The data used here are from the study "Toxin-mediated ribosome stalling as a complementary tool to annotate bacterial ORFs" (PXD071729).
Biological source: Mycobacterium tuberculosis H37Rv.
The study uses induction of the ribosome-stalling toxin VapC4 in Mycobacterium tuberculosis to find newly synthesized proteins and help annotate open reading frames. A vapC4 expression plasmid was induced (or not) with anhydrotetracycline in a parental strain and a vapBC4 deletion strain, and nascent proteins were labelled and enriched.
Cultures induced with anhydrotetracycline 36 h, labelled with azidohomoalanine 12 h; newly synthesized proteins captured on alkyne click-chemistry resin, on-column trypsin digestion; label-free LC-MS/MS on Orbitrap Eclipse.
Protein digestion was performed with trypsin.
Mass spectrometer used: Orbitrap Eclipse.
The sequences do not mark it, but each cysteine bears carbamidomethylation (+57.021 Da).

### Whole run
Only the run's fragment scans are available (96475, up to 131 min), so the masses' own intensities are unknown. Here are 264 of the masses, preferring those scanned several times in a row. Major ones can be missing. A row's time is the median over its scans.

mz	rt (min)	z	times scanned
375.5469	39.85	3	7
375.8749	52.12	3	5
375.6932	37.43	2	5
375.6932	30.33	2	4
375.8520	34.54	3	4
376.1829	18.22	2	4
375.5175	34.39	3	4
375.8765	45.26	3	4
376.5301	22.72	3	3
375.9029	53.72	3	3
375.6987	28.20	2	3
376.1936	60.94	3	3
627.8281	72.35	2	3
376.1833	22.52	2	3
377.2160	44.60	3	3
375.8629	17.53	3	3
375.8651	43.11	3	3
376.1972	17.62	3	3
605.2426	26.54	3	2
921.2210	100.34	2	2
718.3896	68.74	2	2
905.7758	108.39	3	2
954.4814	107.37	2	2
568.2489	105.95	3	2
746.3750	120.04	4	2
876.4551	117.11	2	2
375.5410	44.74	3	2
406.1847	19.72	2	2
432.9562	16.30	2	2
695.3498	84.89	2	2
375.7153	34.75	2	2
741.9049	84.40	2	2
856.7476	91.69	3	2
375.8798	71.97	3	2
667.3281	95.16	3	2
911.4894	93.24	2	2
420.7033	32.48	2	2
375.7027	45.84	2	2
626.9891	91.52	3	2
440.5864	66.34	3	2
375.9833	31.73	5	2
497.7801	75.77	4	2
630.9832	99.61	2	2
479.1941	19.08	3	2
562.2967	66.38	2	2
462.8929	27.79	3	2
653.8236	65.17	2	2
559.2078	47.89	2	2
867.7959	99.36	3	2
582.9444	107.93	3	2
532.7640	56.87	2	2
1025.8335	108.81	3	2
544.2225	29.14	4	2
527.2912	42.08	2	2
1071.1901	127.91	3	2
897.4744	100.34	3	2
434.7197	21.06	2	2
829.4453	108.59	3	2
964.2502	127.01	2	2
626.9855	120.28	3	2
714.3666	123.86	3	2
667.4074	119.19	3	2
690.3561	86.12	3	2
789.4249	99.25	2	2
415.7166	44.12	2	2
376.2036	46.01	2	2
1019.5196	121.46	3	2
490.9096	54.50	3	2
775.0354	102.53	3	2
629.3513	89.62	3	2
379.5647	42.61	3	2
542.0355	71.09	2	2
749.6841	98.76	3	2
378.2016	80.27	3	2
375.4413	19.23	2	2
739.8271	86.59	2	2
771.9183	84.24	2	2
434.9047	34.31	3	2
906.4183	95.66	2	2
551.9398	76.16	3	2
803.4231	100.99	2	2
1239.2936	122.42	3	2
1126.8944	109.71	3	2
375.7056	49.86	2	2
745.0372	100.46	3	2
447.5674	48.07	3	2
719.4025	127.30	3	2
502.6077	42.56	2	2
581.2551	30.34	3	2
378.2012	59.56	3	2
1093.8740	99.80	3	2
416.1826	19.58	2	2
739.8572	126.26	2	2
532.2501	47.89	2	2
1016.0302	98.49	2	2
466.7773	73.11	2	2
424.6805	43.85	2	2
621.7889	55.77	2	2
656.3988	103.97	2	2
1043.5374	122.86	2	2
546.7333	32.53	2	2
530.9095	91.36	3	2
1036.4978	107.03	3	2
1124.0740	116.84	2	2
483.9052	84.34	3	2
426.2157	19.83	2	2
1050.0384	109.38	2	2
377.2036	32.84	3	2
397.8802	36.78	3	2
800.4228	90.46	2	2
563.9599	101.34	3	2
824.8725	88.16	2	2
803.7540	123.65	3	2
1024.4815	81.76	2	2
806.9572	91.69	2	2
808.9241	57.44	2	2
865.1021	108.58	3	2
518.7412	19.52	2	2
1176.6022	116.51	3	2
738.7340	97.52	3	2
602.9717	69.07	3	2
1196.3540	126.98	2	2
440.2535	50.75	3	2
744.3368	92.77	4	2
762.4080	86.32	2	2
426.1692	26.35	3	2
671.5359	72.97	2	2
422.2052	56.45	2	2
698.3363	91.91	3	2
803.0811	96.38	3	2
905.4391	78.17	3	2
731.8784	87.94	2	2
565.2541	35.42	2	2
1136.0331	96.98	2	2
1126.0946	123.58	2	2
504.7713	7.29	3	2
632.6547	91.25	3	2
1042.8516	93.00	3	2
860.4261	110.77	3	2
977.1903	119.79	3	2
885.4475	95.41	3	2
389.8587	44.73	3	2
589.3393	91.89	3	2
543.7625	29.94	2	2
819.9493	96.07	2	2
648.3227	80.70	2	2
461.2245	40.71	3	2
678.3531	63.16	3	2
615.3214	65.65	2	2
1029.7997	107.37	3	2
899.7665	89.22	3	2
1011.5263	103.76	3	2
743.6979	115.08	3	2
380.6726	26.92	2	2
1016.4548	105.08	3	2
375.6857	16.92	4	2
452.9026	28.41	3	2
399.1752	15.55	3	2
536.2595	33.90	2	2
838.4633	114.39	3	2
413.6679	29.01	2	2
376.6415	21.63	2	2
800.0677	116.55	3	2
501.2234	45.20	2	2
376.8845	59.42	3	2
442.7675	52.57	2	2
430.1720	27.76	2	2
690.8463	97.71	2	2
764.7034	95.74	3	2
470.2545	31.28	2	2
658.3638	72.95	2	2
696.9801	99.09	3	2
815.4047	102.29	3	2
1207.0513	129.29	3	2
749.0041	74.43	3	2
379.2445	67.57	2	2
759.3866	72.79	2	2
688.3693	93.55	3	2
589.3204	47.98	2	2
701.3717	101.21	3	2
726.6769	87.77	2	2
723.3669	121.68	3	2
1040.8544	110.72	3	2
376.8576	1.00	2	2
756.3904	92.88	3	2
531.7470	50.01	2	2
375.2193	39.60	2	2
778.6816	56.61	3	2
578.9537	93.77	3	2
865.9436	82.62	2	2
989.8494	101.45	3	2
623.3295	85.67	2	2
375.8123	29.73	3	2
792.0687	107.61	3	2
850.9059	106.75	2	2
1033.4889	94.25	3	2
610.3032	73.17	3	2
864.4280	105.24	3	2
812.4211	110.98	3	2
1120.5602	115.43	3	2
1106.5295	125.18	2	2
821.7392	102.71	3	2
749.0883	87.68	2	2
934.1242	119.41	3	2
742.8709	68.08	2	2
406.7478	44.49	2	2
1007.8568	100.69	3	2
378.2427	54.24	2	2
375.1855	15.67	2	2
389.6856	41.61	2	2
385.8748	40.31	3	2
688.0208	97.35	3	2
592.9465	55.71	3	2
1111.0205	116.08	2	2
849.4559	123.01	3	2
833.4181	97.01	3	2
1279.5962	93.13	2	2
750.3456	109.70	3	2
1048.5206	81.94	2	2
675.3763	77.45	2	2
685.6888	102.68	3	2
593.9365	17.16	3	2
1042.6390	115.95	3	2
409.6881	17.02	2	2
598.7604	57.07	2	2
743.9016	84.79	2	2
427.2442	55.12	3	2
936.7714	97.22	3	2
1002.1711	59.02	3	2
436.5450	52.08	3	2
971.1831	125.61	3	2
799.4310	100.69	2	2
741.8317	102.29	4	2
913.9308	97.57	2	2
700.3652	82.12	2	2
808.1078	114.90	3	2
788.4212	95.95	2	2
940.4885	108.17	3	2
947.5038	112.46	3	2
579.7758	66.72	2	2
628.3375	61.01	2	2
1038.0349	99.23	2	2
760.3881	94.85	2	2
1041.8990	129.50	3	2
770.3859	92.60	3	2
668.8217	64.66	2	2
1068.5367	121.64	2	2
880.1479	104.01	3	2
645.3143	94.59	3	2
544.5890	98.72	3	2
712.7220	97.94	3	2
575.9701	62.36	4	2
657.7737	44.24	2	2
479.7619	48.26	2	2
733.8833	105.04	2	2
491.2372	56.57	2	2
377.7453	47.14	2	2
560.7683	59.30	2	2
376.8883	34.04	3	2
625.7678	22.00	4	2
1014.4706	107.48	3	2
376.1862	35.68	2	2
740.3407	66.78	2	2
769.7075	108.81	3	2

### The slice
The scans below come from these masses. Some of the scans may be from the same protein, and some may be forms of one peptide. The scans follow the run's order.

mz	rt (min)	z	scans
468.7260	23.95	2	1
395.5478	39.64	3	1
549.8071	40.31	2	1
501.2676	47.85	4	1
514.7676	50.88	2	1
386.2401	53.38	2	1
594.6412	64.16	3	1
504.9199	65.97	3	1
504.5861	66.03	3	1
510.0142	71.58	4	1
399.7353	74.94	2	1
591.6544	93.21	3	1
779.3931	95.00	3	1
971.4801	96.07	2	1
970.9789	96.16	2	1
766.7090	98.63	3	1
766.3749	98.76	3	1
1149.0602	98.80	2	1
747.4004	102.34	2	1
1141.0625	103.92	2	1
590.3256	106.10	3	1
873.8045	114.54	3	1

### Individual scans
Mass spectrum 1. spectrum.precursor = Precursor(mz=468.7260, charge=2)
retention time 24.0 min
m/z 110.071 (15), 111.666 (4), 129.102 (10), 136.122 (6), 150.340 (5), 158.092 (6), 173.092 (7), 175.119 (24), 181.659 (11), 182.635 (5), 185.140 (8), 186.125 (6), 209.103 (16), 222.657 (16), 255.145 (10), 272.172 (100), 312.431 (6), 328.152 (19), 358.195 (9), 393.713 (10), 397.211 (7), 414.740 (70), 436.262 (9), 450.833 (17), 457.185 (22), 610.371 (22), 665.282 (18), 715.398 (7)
Best candidate: HAHGFDPR (90%)
Fragment annotation: 110.071 = immonium H, 158.092 = y1-NH3+, 175.119 = y1+, 209.103 = b2+, 255.145 = y2-NH3+, 272.172 = y2+, 328.152 = b3-H2O+, 457.185 = int HGFD, 665.282 = b6+

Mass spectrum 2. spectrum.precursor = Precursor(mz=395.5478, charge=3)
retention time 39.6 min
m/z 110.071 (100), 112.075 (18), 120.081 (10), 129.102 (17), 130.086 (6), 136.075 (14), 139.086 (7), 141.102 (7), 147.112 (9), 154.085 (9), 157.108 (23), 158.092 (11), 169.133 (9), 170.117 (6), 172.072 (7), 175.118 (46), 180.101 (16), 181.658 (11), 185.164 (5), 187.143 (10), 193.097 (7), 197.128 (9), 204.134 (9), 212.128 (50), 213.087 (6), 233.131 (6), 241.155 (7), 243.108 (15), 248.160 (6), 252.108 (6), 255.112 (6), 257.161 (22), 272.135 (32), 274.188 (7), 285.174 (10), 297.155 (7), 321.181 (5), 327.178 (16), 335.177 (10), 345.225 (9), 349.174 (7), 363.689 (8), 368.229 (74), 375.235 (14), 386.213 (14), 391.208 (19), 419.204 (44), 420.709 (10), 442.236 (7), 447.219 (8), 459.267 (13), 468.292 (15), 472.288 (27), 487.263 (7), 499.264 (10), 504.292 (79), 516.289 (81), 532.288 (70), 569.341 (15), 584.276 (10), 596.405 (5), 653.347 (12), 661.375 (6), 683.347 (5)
Best candidate: RDFLHGNAVR (99%)
Fragment annotation: 110.071 = immonium H, 120.081 = immonium F, 157.108 = y1-H2O+, 158.092 = y1-NH3+, 172.072 = int GN, 175.118 = y1+, 243.108 = int GNA, 255.112 = b2-NH3+, 257.161 = y2-NH3+, 272.135 = b2+, 274.188 = y2+, 327.178 = y6++, 335.177 = b5++, 345.225 = y3+, 363.689 = b6++, 391.208 = a3+, 419.204 = b3+, 420.709 = b7++, 442.236 = y4-NH3+, 447.219 = b8-H2O++, 459.267 = y4+, 499.264 = y5-NH3+, 504.292 = a4+, 516.289 = y5+, 532.288 = b4+, 653.347 = y6+

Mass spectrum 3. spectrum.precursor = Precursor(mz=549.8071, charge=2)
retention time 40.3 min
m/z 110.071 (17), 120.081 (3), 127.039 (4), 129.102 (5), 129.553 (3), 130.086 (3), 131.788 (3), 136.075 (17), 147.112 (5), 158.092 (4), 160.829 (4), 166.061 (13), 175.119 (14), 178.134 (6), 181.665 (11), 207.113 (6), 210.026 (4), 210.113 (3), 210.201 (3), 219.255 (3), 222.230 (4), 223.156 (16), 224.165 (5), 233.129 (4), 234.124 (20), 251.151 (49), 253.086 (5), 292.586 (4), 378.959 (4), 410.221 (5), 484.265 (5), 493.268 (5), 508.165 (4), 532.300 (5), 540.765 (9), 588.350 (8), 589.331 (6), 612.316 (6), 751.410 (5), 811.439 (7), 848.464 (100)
Best candidate: LHPYTAAVAR (99%)
Fragment annotation: 110.071 = immonium H, 136.075 = immonium Y, 158.092 = y1-NH3+, 175.119 = y1+, 223.156 = a2+, 251.151 = b2+, 484.265 = y9-H2O++, 493.268 = y9++, 588.350 = y6+, 612.316 = b5+, 751.410 = y7+, 848.464 = y8+

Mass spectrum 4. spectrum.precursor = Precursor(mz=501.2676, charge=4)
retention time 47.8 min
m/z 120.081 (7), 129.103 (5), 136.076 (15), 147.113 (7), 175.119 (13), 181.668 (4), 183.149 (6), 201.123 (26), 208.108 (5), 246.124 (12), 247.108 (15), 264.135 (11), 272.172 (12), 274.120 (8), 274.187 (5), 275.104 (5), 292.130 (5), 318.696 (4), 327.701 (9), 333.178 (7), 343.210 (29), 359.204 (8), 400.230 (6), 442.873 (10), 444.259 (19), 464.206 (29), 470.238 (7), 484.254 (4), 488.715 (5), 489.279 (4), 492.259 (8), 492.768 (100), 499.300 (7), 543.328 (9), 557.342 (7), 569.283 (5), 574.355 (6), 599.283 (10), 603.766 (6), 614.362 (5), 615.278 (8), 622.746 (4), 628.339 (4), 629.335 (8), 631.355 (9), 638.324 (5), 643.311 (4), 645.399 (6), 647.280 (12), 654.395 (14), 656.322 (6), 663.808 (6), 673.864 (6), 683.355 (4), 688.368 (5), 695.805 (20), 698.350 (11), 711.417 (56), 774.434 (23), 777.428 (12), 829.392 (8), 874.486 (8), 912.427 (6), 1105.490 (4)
Best candidate: SSRPEPSPRPPSVEVQPR (90%)
Fragment annotation: 175.119 = y1+, 272.172 = y2+, 400.230 = y3+, 499.300 = y4+, 628.339 = y5+, 631.355 = y11++, 638.324 = b12++
Probable second peptide in the scan: LPSTEM[Oxidation]MVEHGEK (3+), giving 147.113 = y1+, 333.178 = y3+, 470.238 = y4+, 599.283 = y5+, 698.350 = y6+, 829.392 = y7+

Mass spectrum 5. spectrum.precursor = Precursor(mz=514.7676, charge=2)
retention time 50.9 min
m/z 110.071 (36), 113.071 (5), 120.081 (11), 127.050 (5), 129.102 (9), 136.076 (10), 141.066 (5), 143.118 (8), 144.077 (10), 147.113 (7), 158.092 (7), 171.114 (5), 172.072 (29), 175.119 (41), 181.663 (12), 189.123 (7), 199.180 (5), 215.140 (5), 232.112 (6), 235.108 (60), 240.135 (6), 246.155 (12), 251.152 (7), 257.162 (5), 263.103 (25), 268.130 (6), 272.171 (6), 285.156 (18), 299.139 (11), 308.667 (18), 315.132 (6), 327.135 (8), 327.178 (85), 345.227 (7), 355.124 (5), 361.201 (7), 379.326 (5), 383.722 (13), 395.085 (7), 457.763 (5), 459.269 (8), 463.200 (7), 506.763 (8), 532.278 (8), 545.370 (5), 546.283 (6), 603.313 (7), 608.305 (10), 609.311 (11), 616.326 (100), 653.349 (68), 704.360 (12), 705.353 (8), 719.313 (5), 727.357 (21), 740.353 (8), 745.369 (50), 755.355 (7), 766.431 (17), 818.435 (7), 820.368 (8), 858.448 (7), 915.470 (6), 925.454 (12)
Compared with scan 2, this peptide measures about 156.10 Da lighter. The peaks in common include that scan's y1+, y3+, y4+, y6+ and y6++. Shifted by that mass: scan 2's b3+ to 263.103 (b2+ here).
Best candidate: DFLHGNAVR (99%)
Fragment annotation: 110.071 = immonium H, 120.081 = immonium F, 143.118 = int AV-CO, 158.092 = y1-NH3+, 171.114 = int AV, 175.119 = y1+, 235.108 = a2+, 251.152 = int LH, 257.162 = y2-NH3+, 263.103 = b2+, 327.178 = y6++, 345.227 = y3+, 383.722 = y7++, 459.269 = y4+, 653.349 = y6+, 727.357 = a7+, 755.355 = b7+, 766.431 = y7+
Probable second peptide in the scan: NGIEPCIAR (2+), giving 172.072 = b2+, 246.155 = y2+, 285.156 = b3+, 616.326 = y5+, 745.369 = y6+, 858.448 = y7+, 915.470 = y8+

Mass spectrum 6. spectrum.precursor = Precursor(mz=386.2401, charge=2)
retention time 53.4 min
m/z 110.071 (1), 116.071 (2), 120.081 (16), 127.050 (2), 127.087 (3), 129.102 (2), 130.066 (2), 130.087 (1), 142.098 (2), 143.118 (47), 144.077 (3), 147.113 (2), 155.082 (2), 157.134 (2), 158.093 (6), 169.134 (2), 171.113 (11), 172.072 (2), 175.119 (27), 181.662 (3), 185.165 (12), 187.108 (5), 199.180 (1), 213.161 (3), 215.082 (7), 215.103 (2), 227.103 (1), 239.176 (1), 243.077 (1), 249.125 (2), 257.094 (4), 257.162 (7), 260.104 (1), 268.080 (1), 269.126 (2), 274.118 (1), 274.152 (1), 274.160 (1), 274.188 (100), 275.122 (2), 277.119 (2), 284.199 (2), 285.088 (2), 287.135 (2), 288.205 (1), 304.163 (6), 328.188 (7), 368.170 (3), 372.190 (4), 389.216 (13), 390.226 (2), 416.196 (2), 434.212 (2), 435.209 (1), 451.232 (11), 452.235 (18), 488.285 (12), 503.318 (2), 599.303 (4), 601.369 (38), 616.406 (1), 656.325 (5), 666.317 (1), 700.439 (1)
Best candidate: AVLVDVR (99%)
Fragment annotation: 143.118 = a2+, 158.093 = y1-NH3+, 171.113 = b2+, 175.119 = y1+, 185.165 = int VL-CO, 187.108 = int VD-CO, 213.161 = int VL, 215.103 = int VD, 257.162 = y2-NH3+, 274.188 = y2+, 284.199 = b3+, 328.188 = int LVD, 372.190 = y3-NH3+, 389.216 = y3+, 488.285 = y4+, 601.369 = y5+, 700.439 = y6+

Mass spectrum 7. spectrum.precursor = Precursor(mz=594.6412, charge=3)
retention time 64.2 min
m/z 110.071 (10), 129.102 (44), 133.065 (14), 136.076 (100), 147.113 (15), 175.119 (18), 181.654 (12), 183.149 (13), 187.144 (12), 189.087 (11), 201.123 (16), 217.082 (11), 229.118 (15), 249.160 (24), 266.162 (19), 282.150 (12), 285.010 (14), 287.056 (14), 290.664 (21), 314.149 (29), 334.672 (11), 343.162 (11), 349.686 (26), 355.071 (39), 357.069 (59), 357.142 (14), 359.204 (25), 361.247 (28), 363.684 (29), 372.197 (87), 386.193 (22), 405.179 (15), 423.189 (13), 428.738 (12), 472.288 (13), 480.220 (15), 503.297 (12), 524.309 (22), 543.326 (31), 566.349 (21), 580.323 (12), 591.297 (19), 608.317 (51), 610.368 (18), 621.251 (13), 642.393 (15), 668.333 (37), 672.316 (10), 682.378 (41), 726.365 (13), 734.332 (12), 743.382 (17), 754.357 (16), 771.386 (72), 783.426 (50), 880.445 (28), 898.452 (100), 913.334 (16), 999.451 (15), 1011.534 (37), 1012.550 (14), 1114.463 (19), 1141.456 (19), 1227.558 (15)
Best candidate: KHENVYIDTSAYTIK (99%)
Fragment annotation: 110.071 = immonium H, 129.102 = y1-H2O+, 136.076 = immonium Y, 147.113 = y1+, 266.162 = b2+, 343.162 = int ENV, 361.247 = y3+, 386.193 = b6++, 423.189 = int TSAY, 480.220 = int HENV, 524.309 = y4+, 580.323 = a5+, 608.317 = b5+, 682.378 = y6+, 743.382 = a6+, 754.357 = b6-NH3+, 771.386 = b6+, 783.426 = y7+, 880.445 = y8-H2O+, 898.452 = y8+, 1011.534 = y9+

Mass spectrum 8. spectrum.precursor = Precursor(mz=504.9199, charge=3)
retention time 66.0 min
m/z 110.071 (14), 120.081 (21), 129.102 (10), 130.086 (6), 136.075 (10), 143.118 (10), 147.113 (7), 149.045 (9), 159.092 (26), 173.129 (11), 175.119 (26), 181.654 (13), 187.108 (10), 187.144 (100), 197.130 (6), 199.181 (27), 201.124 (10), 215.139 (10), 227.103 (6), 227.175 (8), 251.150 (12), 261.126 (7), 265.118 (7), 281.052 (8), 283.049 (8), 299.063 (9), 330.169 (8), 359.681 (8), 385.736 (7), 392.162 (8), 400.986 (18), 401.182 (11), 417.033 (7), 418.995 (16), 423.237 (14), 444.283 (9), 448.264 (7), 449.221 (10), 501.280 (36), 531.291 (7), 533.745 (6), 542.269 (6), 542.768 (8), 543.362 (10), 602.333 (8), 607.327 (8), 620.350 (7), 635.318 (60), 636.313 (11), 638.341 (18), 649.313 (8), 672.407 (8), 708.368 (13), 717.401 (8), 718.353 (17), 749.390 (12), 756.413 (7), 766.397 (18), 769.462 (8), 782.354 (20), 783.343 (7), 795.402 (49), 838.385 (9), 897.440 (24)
Best candidate: TIDVWMQHPTQR at M+1 (99%)
Fragment annotation: 110.071 = immonium H, 159.092 = immonium W, 175.119 = y1+, 187.144 = a2+, 197.130 = b2-H2O+, 215.139 = b2+, 330.169 = b3+, 401.182 = int DVW, 449.221 = y7++, 501.280 = y4+, 533.745 = y8-NH3++, 542.269 = y8++, 542.768 = y8++ iso1, 638.341 = y5+, 649.313 = y10++, 766.397 = y6+, 897.440 = y7+

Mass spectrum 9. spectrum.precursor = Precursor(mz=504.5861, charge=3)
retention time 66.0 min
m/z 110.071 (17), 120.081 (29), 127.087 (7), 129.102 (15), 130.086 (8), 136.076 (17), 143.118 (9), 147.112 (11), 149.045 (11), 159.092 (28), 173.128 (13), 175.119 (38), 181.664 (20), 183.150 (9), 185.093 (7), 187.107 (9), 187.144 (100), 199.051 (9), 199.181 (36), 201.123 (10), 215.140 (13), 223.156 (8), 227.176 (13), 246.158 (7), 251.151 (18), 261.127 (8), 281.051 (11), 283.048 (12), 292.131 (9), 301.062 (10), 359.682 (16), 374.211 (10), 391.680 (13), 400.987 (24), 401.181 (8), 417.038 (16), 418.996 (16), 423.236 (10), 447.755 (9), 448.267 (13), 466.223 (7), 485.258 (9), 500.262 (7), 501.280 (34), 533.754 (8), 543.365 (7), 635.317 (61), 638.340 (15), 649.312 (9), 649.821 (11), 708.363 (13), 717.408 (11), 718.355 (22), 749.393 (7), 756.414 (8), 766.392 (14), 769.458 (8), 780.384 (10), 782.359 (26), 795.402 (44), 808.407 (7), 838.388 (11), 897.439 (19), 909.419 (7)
Best candidate: TIDVWMQHPTQR (99%)
Fragment annotation: 110.071 = immonium H, 159.092 = immonium W, 175.119 = y1+, 187.144 = a2+, 215.140 = b2+, 401.181 = int DVW, 501.280 = y4+, 533.754 = y8-NH3++, 638.340 = y5+, 649.312 = y10++, 766.392 = y6+, 897.439 = y7+

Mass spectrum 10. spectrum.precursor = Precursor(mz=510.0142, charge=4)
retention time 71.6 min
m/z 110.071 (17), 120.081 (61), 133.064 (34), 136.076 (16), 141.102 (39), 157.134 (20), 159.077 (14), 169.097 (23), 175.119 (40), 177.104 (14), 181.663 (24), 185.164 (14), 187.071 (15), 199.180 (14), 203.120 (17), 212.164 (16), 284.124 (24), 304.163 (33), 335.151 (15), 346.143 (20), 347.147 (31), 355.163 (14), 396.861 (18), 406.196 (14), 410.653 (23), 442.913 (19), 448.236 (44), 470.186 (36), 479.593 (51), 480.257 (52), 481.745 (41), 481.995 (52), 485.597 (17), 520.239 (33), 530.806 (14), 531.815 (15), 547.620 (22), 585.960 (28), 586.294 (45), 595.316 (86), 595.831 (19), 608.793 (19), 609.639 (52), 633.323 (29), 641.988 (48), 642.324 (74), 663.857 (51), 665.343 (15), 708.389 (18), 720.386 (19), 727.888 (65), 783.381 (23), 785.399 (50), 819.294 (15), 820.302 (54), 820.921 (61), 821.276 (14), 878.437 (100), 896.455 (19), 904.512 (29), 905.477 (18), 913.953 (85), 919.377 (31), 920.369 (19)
Best candidate: IPADADQHERPVIFLCR (99%)
Fragment annotation: 110.071 = immonium H, 120.081 = immonium F, 141.102 = int PA-CO, 159.077 = int AD-CO, 169.097 = int PA, 175.119 = y1+, 187.071 = int AD, 284.124 = int PAD, 335.151 = y2+, 355.163 = int PADA, 442.913 = y10+++, 448.236 = y3+, 470.186 = int PADAD, 481.745 = y16++++, 481.995 = y16++++ iso1, 485.597 = y11+++, 530.806 = y8++, 547.620 = y13+++, 585.960 = y14+++, 586.294 = y14+++ iso1, 609.639 = y15+++, 641.988 = y16+++, 642.324 = y16+++ iso1, 663.857 = y10++, 665.343 = b12++, 708.389 = y5+, 727.888 = y11++, 785.399 = y12++, 820.921 = y13++, 878.437 = y14++, 904.512 = y7+, 913.953 = y15++

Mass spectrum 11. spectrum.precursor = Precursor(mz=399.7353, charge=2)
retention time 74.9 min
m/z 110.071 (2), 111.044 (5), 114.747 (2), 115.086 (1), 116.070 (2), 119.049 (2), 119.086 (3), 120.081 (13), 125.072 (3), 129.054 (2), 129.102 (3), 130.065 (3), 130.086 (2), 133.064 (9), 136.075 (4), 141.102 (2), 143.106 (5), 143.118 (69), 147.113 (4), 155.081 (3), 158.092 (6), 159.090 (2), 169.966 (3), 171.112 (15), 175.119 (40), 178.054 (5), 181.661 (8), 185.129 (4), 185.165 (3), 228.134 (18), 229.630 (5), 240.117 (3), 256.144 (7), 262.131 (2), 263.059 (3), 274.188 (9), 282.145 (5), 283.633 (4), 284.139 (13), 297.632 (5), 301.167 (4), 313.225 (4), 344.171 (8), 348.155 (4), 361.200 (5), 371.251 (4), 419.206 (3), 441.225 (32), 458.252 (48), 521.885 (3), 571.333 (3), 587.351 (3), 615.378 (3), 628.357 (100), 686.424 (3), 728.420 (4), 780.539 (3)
Best candidate: AVGLPWR (99%)
Fragment annotation: 143.118 = a2+, 158.092 = y1-NH3+, 159.090 = immonium W, 171.112 = b2+, 175.119 = y1+, 228.134 = b3+, 256.144 = int PW-CO, 284.139 = int PW, 344.171 = y2-NH3+, 361.200 = y2+, 441.225 = y3-NH3+, 458.252 = y3+, 571.333 = y4+, 628.357 = y5+

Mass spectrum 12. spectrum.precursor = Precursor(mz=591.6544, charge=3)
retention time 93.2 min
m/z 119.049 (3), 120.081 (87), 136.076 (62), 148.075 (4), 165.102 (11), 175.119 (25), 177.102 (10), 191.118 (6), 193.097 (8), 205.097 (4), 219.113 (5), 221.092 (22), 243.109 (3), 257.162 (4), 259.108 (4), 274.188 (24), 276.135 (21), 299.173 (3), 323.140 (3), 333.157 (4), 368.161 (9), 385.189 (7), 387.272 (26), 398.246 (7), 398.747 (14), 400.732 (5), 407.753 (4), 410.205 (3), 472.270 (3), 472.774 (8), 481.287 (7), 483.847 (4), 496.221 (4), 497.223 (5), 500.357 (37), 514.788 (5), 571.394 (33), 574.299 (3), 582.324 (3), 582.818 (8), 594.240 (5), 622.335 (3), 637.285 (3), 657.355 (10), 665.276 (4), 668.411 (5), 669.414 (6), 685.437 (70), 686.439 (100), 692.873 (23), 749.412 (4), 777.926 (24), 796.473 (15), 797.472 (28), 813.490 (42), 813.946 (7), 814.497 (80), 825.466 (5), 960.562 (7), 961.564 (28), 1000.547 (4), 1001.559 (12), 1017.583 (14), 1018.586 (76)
Best candidate: FAGLAAVDLDRPMAAVR (99%)
Fragment annotation: 120.081 = immonium F, 175.119 = y1+, 191.118 = a2+, 219.113 = b2+, 257.162 = y2-NH3+, 274.188 = y2+, 276.135 = b3+, 400.732 = y7++, 514.788 = y9++, 657.355 = y12++, 692.873 = y13++, 749.412 = y14++, 777.926 = y15++

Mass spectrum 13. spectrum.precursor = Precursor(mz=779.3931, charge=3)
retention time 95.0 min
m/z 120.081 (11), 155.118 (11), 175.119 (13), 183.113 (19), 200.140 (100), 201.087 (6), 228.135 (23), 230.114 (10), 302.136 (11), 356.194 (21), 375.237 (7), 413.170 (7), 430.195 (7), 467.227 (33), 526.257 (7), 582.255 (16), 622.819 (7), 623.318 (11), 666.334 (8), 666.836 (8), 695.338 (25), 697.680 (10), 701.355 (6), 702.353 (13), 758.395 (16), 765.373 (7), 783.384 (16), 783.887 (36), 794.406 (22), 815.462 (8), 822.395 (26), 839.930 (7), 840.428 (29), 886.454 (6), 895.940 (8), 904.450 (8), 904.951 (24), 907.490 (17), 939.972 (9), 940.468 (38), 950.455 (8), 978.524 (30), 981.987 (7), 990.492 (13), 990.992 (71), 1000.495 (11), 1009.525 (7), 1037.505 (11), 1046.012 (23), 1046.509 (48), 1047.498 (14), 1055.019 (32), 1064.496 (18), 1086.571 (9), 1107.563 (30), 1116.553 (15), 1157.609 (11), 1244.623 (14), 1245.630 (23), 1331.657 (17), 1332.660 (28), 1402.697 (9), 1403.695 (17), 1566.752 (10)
Best candidate: no confident match
Several fragments fit a peptide of similar m/z: NLQTAEIYASHEALVLDYER (3+), giving 175.119 = y1+, 228.135 = b2+, 356.194 = b3+, 467.227 = y3+, 582.255 = y4+, 695.338 = y5+, 794.406 = y6+, 907.490 = y7+, 978.524 = y8+, 1107.563 = y9+, 1244.623 = y10+, 1331.657 = y11+, 1402.697 = y12+

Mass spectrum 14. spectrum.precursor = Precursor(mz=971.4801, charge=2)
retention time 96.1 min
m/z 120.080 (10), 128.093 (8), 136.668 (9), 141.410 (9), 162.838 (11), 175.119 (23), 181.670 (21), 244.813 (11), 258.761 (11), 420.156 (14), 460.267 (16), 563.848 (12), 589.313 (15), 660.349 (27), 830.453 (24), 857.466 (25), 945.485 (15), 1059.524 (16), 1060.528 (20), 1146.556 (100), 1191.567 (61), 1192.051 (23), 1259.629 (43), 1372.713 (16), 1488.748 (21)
Best candidate: GPNGQDLISNDAVAEWVR at M+1 (99%)
Fragment annotation: 175.119 = y1+, 460.267 = y3+, 589.313 = y4+, 660.349 = y5+, 830.453 = y7+, 945.485 = y8+, 1059.524 = y9+, 1060.528 = y9+ iso1, 1146.556 = y10+, 1259.629 = y11+, 1372.713 = y12+

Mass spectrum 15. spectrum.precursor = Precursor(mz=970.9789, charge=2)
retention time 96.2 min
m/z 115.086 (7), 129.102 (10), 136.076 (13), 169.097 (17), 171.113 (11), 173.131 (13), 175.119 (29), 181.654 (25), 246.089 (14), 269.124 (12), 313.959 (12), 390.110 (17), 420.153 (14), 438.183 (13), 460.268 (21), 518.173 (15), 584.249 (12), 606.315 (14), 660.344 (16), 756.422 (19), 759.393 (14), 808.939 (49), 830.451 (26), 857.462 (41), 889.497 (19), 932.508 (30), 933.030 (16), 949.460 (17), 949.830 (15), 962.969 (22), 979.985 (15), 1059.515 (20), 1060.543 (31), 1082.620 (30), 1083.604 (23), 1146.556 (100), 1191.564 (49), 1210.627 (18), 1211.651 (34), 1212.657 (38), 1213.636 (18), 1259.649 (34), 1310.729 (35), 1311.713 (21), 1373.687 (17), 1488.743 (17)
Best candidate: GPNGQDLISNDAVAEWVR (90%)
Fragment annotation: 175.119 = y1+, 269.124 = b3+, 460.268 = y3+, 660.344 = y5+, 830.451 = y7+, 1059.515 = y9+, 1146.556 = y10+, 1259.649 = y11+

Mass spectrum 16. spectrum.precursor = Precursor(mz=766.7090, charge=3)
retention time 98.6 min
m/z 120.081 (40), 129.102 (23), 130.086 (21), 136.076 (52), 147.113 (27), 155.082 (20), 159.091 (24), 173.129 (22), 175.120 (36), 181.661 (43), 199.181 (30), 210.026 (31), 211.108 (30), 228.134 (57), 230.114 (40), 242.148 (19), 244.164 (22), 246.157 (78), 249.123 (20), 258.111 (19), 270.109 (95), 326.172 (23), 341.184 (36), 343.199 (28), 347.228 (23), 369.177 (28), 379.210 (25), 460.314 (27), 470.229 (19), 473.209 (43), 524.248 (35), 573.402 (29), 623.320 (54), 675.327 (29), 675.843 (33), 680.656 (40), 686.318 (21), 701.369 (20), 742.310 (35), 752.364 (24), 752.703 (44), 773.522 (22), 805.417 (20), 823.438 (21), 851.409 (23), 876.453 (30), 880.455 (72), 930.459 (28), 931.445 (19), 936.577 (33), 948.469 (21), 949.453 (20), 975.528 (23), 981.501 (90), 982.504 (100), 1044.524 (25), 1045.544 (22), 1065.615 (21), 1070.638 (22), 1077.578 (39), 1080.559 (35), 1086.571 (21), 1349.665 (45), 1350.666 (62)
Best candidate: VQFTPDLM[Oxidation]PGDVTGSLVYDAR at M+1 (98%)
Fragment annotation: 120.081 = immonium F, 136.076 = immonium Y, 175.120 = y1+, 211.108 = b2-NH3+, 228.134 = b2+, 246.157 = y2+, 270.109 = int PGD, 326.172 = int PDL, 369.177 = int PGDV, 470.229 = int PGDVT, 473.209 = int PDLM[Oxidation], 524.248 = y4+, 623.320 = y5+, 805.417 = y7-H2O+, 823.438 = y7+, 880.455 = y8+, 981.501 = y9+, 982.504 = y9+ iso1, 1080.559 = y10+, 1349.665 = y13+, 1350.666 = y13+ iso1

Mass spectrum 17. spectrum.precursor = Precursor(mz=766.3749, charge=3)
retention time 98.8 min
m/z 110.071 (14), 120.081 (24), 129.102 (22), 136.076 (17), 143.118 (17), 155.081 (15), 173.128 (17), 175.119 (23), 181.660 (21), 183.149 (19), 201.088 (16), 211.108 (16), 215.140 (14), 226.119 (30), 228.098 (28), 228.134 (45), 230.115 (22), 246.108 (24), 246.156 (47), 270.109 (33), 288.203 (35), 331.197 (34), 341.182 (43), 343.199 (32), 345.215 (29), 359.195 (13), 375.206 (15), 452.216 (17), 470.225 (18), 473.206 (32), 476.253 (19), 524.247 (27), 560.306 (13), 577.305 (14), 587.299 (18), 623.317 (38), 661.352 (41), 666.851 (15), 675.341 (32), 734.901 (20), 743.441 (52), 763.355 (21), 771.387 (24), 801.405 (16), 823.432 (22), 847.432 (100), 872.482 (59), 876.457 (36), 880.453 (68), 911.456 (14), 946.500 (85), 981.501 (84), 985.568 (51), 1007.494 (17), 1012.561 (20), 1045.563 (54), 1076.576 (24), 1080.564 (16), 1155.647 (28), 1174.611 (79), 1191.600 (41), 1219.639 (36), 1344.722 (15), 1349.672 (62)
Best candidate: VQFTPDLM[Oxidation]PGDVTGSLVYDAR (99%)
Fragment annotation: 120.081 = immonium F, 136.076 = immonium Y, 175.119 = y1+, 211.108 = b2-NH3+, 228.098 = int TGS-H2O, 228.134 = b2+, 246.108 = int TGS, 246.156 = y2+, 270.109 = int PGD, 359.195 = int TGSL, 375.206 = b3+, 470.225 = int PGDVT, 473.206 = int PDLM[Oxidation], 476.253 = b4+, 524.247 = y4+, 623.317 = y5+, 675.341 = y13++, 823.432 = y7+, 880.453 = y8+, 981.501 = y9+, 1080.564 = y10+, 1349.672 = y13+
Probable second peptide in the scan: AEISM[Oxidation]LEGAVLDIR (2+), giving 201.088 = b2+, 288.203 = y2+, 743.441 = y7+, 872.482 = y8+, 985.568 = y9+, 1219.639 = y11+

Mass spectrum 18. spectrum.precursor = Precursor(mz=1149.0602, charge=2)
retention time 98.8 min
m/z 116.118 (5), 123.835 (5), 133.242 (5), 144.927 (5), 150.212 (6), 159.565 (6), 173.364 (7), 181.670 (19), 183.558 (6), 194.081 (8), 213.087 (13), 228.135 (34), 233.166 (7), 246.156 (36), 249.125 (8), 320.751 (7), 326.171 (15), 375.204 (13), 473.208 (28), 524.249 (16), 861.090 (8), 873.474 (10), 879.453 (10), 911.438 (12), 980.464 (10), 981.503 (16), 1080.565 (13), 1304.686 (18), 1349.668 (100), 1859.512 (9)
The same neutral mass as scan 17, at another charge and at about the same time. Shared peaks include scan 17's b2+, b3+, y2+, y4+, y9+, y10+ and y13+.
Best candidate: VQFTPDLM[Oxidation]PGDVTGSLVYDAR (90%)
Fragment annotation: 213.087 = int PD, 228.135 = b2+, 246.156 = y2+, 249.125 = int FT, 326.171 = int PDL, 375.204 = b3+, 473.208 = int PDLM[Oxidation], 524.249 = y4+, 911.438 = y17++, 981.503 = y9+, 1080.565 = y10+, 1349.668 = y13+

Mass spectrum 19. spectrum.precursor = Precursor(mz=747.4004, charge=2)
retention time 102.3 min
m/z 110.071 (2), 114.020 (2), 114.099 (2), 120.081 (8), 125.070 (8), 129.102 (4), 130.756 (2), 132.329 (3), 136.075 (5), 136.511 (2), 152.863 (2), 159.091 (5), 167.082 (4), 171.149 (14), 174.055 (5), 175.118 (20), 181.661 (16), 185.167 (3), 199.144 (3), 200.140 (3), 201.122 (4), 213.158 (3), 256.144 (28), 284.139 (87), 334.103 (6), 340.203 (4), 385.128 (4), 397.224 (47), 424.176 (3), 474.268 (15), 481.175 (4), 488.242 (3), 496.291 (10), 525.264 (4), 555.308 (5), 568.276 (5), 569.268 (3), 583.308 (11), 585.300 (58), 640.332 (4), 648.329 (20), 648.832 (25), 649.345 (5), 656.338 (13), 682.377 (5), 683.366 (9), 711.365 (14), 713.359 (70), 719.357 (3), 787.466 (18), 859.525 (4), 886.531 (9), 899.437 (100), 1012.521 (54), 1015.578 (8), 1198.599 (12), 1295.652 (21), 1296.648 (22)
Best candidate: VVPWLWGAPPTDR (99%)
Fragment annotation: 159.091 = immonium W, 171.149 = a2+, 175.118 = y1+, 199.144 = b2+, 256.144 = int PW-CO, 284.139 = int PW, 397.224 = int PWL, 488.242 = y4+, 496.291 = int VPWL, 568.276 = y5-NH3+, 585.300 = y5+, 648.329 = y11++, 648.832 = y11++ iso1, 656.338 = y6+, 711.365 = int PWLWGA, 713.359 = y7+, 899.437 = y8+, 1012.521 = y9+, 1198.599 = y10+, 1295.652 = y11+, 1296.648 = y11+ iso1

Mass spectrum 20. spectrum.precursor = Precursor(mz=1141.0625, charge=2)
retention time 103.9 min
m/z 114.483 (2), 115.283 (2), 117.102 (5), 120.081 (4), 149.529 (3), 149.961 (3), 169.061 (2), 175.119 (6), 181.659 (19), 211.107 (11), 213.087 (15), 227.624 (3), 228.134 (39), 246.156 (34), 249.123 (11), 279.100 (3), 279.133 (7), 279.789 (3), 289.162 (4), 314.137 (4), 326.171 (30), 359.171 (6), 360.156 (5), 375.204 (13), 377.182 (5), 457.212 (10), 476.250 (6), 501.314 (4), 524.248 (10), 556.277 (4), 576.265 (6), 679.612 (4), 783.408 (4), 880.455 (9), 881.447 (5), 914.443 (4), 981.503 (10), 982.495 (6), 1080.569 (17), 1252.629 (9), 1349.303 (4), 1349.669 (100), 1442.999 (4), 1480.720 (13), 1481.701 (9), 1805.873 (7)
Relative to scan 17, this peptide measures about 15.99 Da lighter. Recurring here: that scan's b4+, y1+, y2+, y4+, y8+, y9+, y10+ and y13+.
Best candidate: VQFTPDLMPGDVTGSLVYDAR (99%)
Fragment annotation: 120.081 = immonium F, 175.119 = y1+, 211.107 = b2-NH3+, 213.087 = int PD, 228.134 = b2+, 246.156 = y2+, 249.123 = int FT, 279.100 = int YD, 314.137 = int TPD, 326.171 = int PDL, 359.171 = int QFT-H2O, 375.204 = b3+, 377.182 = int QFT, 457.212 = int PDLM, 476.250 = b4+, 524.248 = y4+, 556.277 = b5-NH3+, 783.408 = b7-H2O+, 880.455 = y8+, 914.443 = b8-H2O+, 981.503 = y9+, 1080.569 = y10+, 1252.629 = y12+, 1349.669 = y13+, 1480.720 = y14+, 1805.873 = y17+

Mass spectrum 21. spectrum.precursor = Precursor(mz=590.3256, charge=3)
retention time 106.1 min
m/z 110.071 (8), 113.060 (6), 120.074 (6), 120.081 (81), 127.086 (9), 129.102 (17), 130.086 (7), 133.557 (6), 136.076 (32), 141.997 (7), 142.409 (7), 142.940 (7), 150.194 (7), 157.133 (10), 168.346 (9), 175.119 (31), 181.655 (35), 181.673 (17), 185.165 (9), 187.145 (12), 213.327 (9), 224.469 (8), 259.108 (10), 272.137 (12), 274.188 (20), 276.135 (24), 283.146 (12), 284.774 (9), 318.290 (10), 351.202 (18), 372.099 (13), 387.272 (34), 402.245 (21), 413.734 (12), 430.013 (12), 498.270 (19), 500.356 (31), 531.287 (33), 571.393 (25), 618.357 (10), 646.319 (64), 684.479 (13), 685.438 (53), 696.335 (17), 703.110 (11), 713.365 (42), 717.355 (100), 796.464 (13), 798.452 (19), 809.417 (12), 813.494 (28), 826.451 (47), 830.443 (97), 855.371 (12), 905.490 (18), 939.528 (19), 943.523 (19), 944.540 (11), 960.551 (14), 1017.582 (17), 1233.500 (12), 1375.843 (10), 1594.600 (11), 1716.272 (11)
Best candidate: PGPVFTNLLLADEINR (99%)
Fragment annotation: 120.081 = immonium F, 127.086 = a2+, 175.119 = y1+, 272.137 = y2-NH3+, 351.202 = b4+, 402.245 = y3+, 498.270 = b5+, 531.287 = y4+, 646.319 = y5+, 696.335 = b7-NH3+, 713.365 = b7+, 717.355 = y6+, 798.452 = a8+, 809.417 = b8-NH3+, 826.451 = b8+, 830.443 = y7+, 939.528 = b9+, 943.523 = y8+

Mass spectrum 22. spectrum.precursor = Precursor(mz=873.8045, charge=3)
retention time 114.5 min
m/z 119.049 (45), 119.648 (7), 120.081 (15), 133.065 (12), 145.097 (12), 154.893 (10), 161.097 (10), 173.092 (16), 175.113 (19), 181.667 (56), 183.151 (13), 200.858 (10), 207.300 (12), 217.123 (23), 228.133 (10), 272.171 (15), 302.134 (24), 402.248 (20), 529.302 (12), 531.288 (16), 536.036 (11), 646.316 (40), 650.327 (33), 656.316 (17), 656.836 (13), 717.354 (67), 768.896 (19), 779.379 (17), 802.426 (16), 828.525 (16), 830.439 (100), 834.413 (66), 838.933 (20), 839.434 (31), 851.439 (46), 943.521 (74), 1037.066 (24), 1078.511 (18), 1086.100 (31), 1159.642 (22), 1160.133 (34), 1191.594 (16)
Compared with scan 21, the neutral mass is about 850.44 Da heavier. Recurring here: scan 21's y3+, y4+, y5+, y6+, y7+ and y8+.
Best candidate: TAEFVFRPGPVFTNLLLADEINR (90%)
Fragment annotation: 120.081 = immonium F, 145.097 = a2+, 173.092 = b2+, 228.133 = int NL, 302.134 = b3+, 402.248 = y3+, 531.288 = y4+, 646.316 = y5+, 717.354 = y6+, 830.439 = y7+, 834.413 = b7-NH3+, 838.933 = b15++, 839.434 = b15++ iso1, 851.439 = b7+, 943.521 = y8+, 1086.100 = y19++, 1159.642 = y20++

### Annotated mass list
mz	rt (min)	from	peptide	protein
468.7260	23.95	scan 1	HAHGFDPR	moxR2
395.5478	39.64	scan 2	RDFLHGNAVR	Conserved protein (I6Y3Q7)
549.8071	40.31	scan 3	LHPYTAAVAR	nusB
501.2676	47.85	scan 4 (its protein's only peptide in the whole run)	SSRPEPSPRPPSVEVQPR	cwsA (rests on one peptide)
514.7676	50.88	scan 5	DFLHGNAVR	Conserved protein (I6Y3Q7)
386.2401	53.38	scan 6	AVLVDVR	purT
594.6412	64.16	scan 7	KHENVYIDTSAYTIK	Conserved protein (I6Y3Q7)
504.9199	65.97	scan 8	TIDVWMQHPTQR at M+1	Conserved protein (I6Y3Q7)
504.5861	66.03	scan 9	TIDVWMQHPTQR	Conserved protein (I6Y3Q7)
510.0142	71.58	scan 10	IPADADQHERPVIFLCR	purT
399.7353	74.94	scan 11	AVGLPWR	purT
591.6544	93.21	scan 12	FAGLAAVDLDRPMAAVR	Conserved protein (I6Y3Q7)
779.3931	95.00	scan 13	unlabelled	-
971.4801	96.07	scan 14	GPNGQDLISNDAVAEWVR at M+1	Conserved protein (I6Y3Q7)
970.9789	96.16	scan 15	GPNGQDLISNDAVAEWVR	Conserved protein (I6Y3Q7)
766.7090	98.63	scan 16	VQFTPDLM[Oxidation]PGDVTGSLVYDAR at M+1	moxR2
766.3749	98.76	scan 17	VQFTPDLM[Oxidation]PGDVTGSLVYDAR	moxR2
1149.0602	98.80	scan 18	VQFTPDLM[Oxidation]PGDVTGSLVYDAR	moxR2
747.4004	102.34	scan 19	VVPWLWGAPPTDR	Conserved protein (I6Y3Q7)
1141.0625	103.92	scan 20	VQFTPDLMPGDVTGSLVYDAR	moxR2
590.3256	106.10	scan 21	PGPVFTNLLLADEINR	moxR2
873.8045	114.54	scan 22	TAEFVFRPGPVFTNLLLADEINR	moxR2

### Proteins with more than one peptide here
- Scans 1, 16, 17, 18, 20, 21 and 22: 4 peptides of Probable methanol dehydrogenase transcriptional regulatory protein MoxR2 (moxR2, I6YGX9). These scans cover residues 111-154 and 231-238 of its 358 residues.
- Scans 2, 5, 7, 8, 9, 12, 14, 15 and 19: 7 peptides of Conserved protein (Rv3510c, I6Y3Q7). These scans cover residues 2-13, 60-77, 83-99, 114-126, 195-209 and 257-266 of its 278 residues.
- Scans 6, 10 and 11: 3 peptides of Phosphoribosylglycinamide formyltransferase (purT, A0A654TLG8). These scans cover residues 284-290, 334-350 and 394-400 of its 402 residues.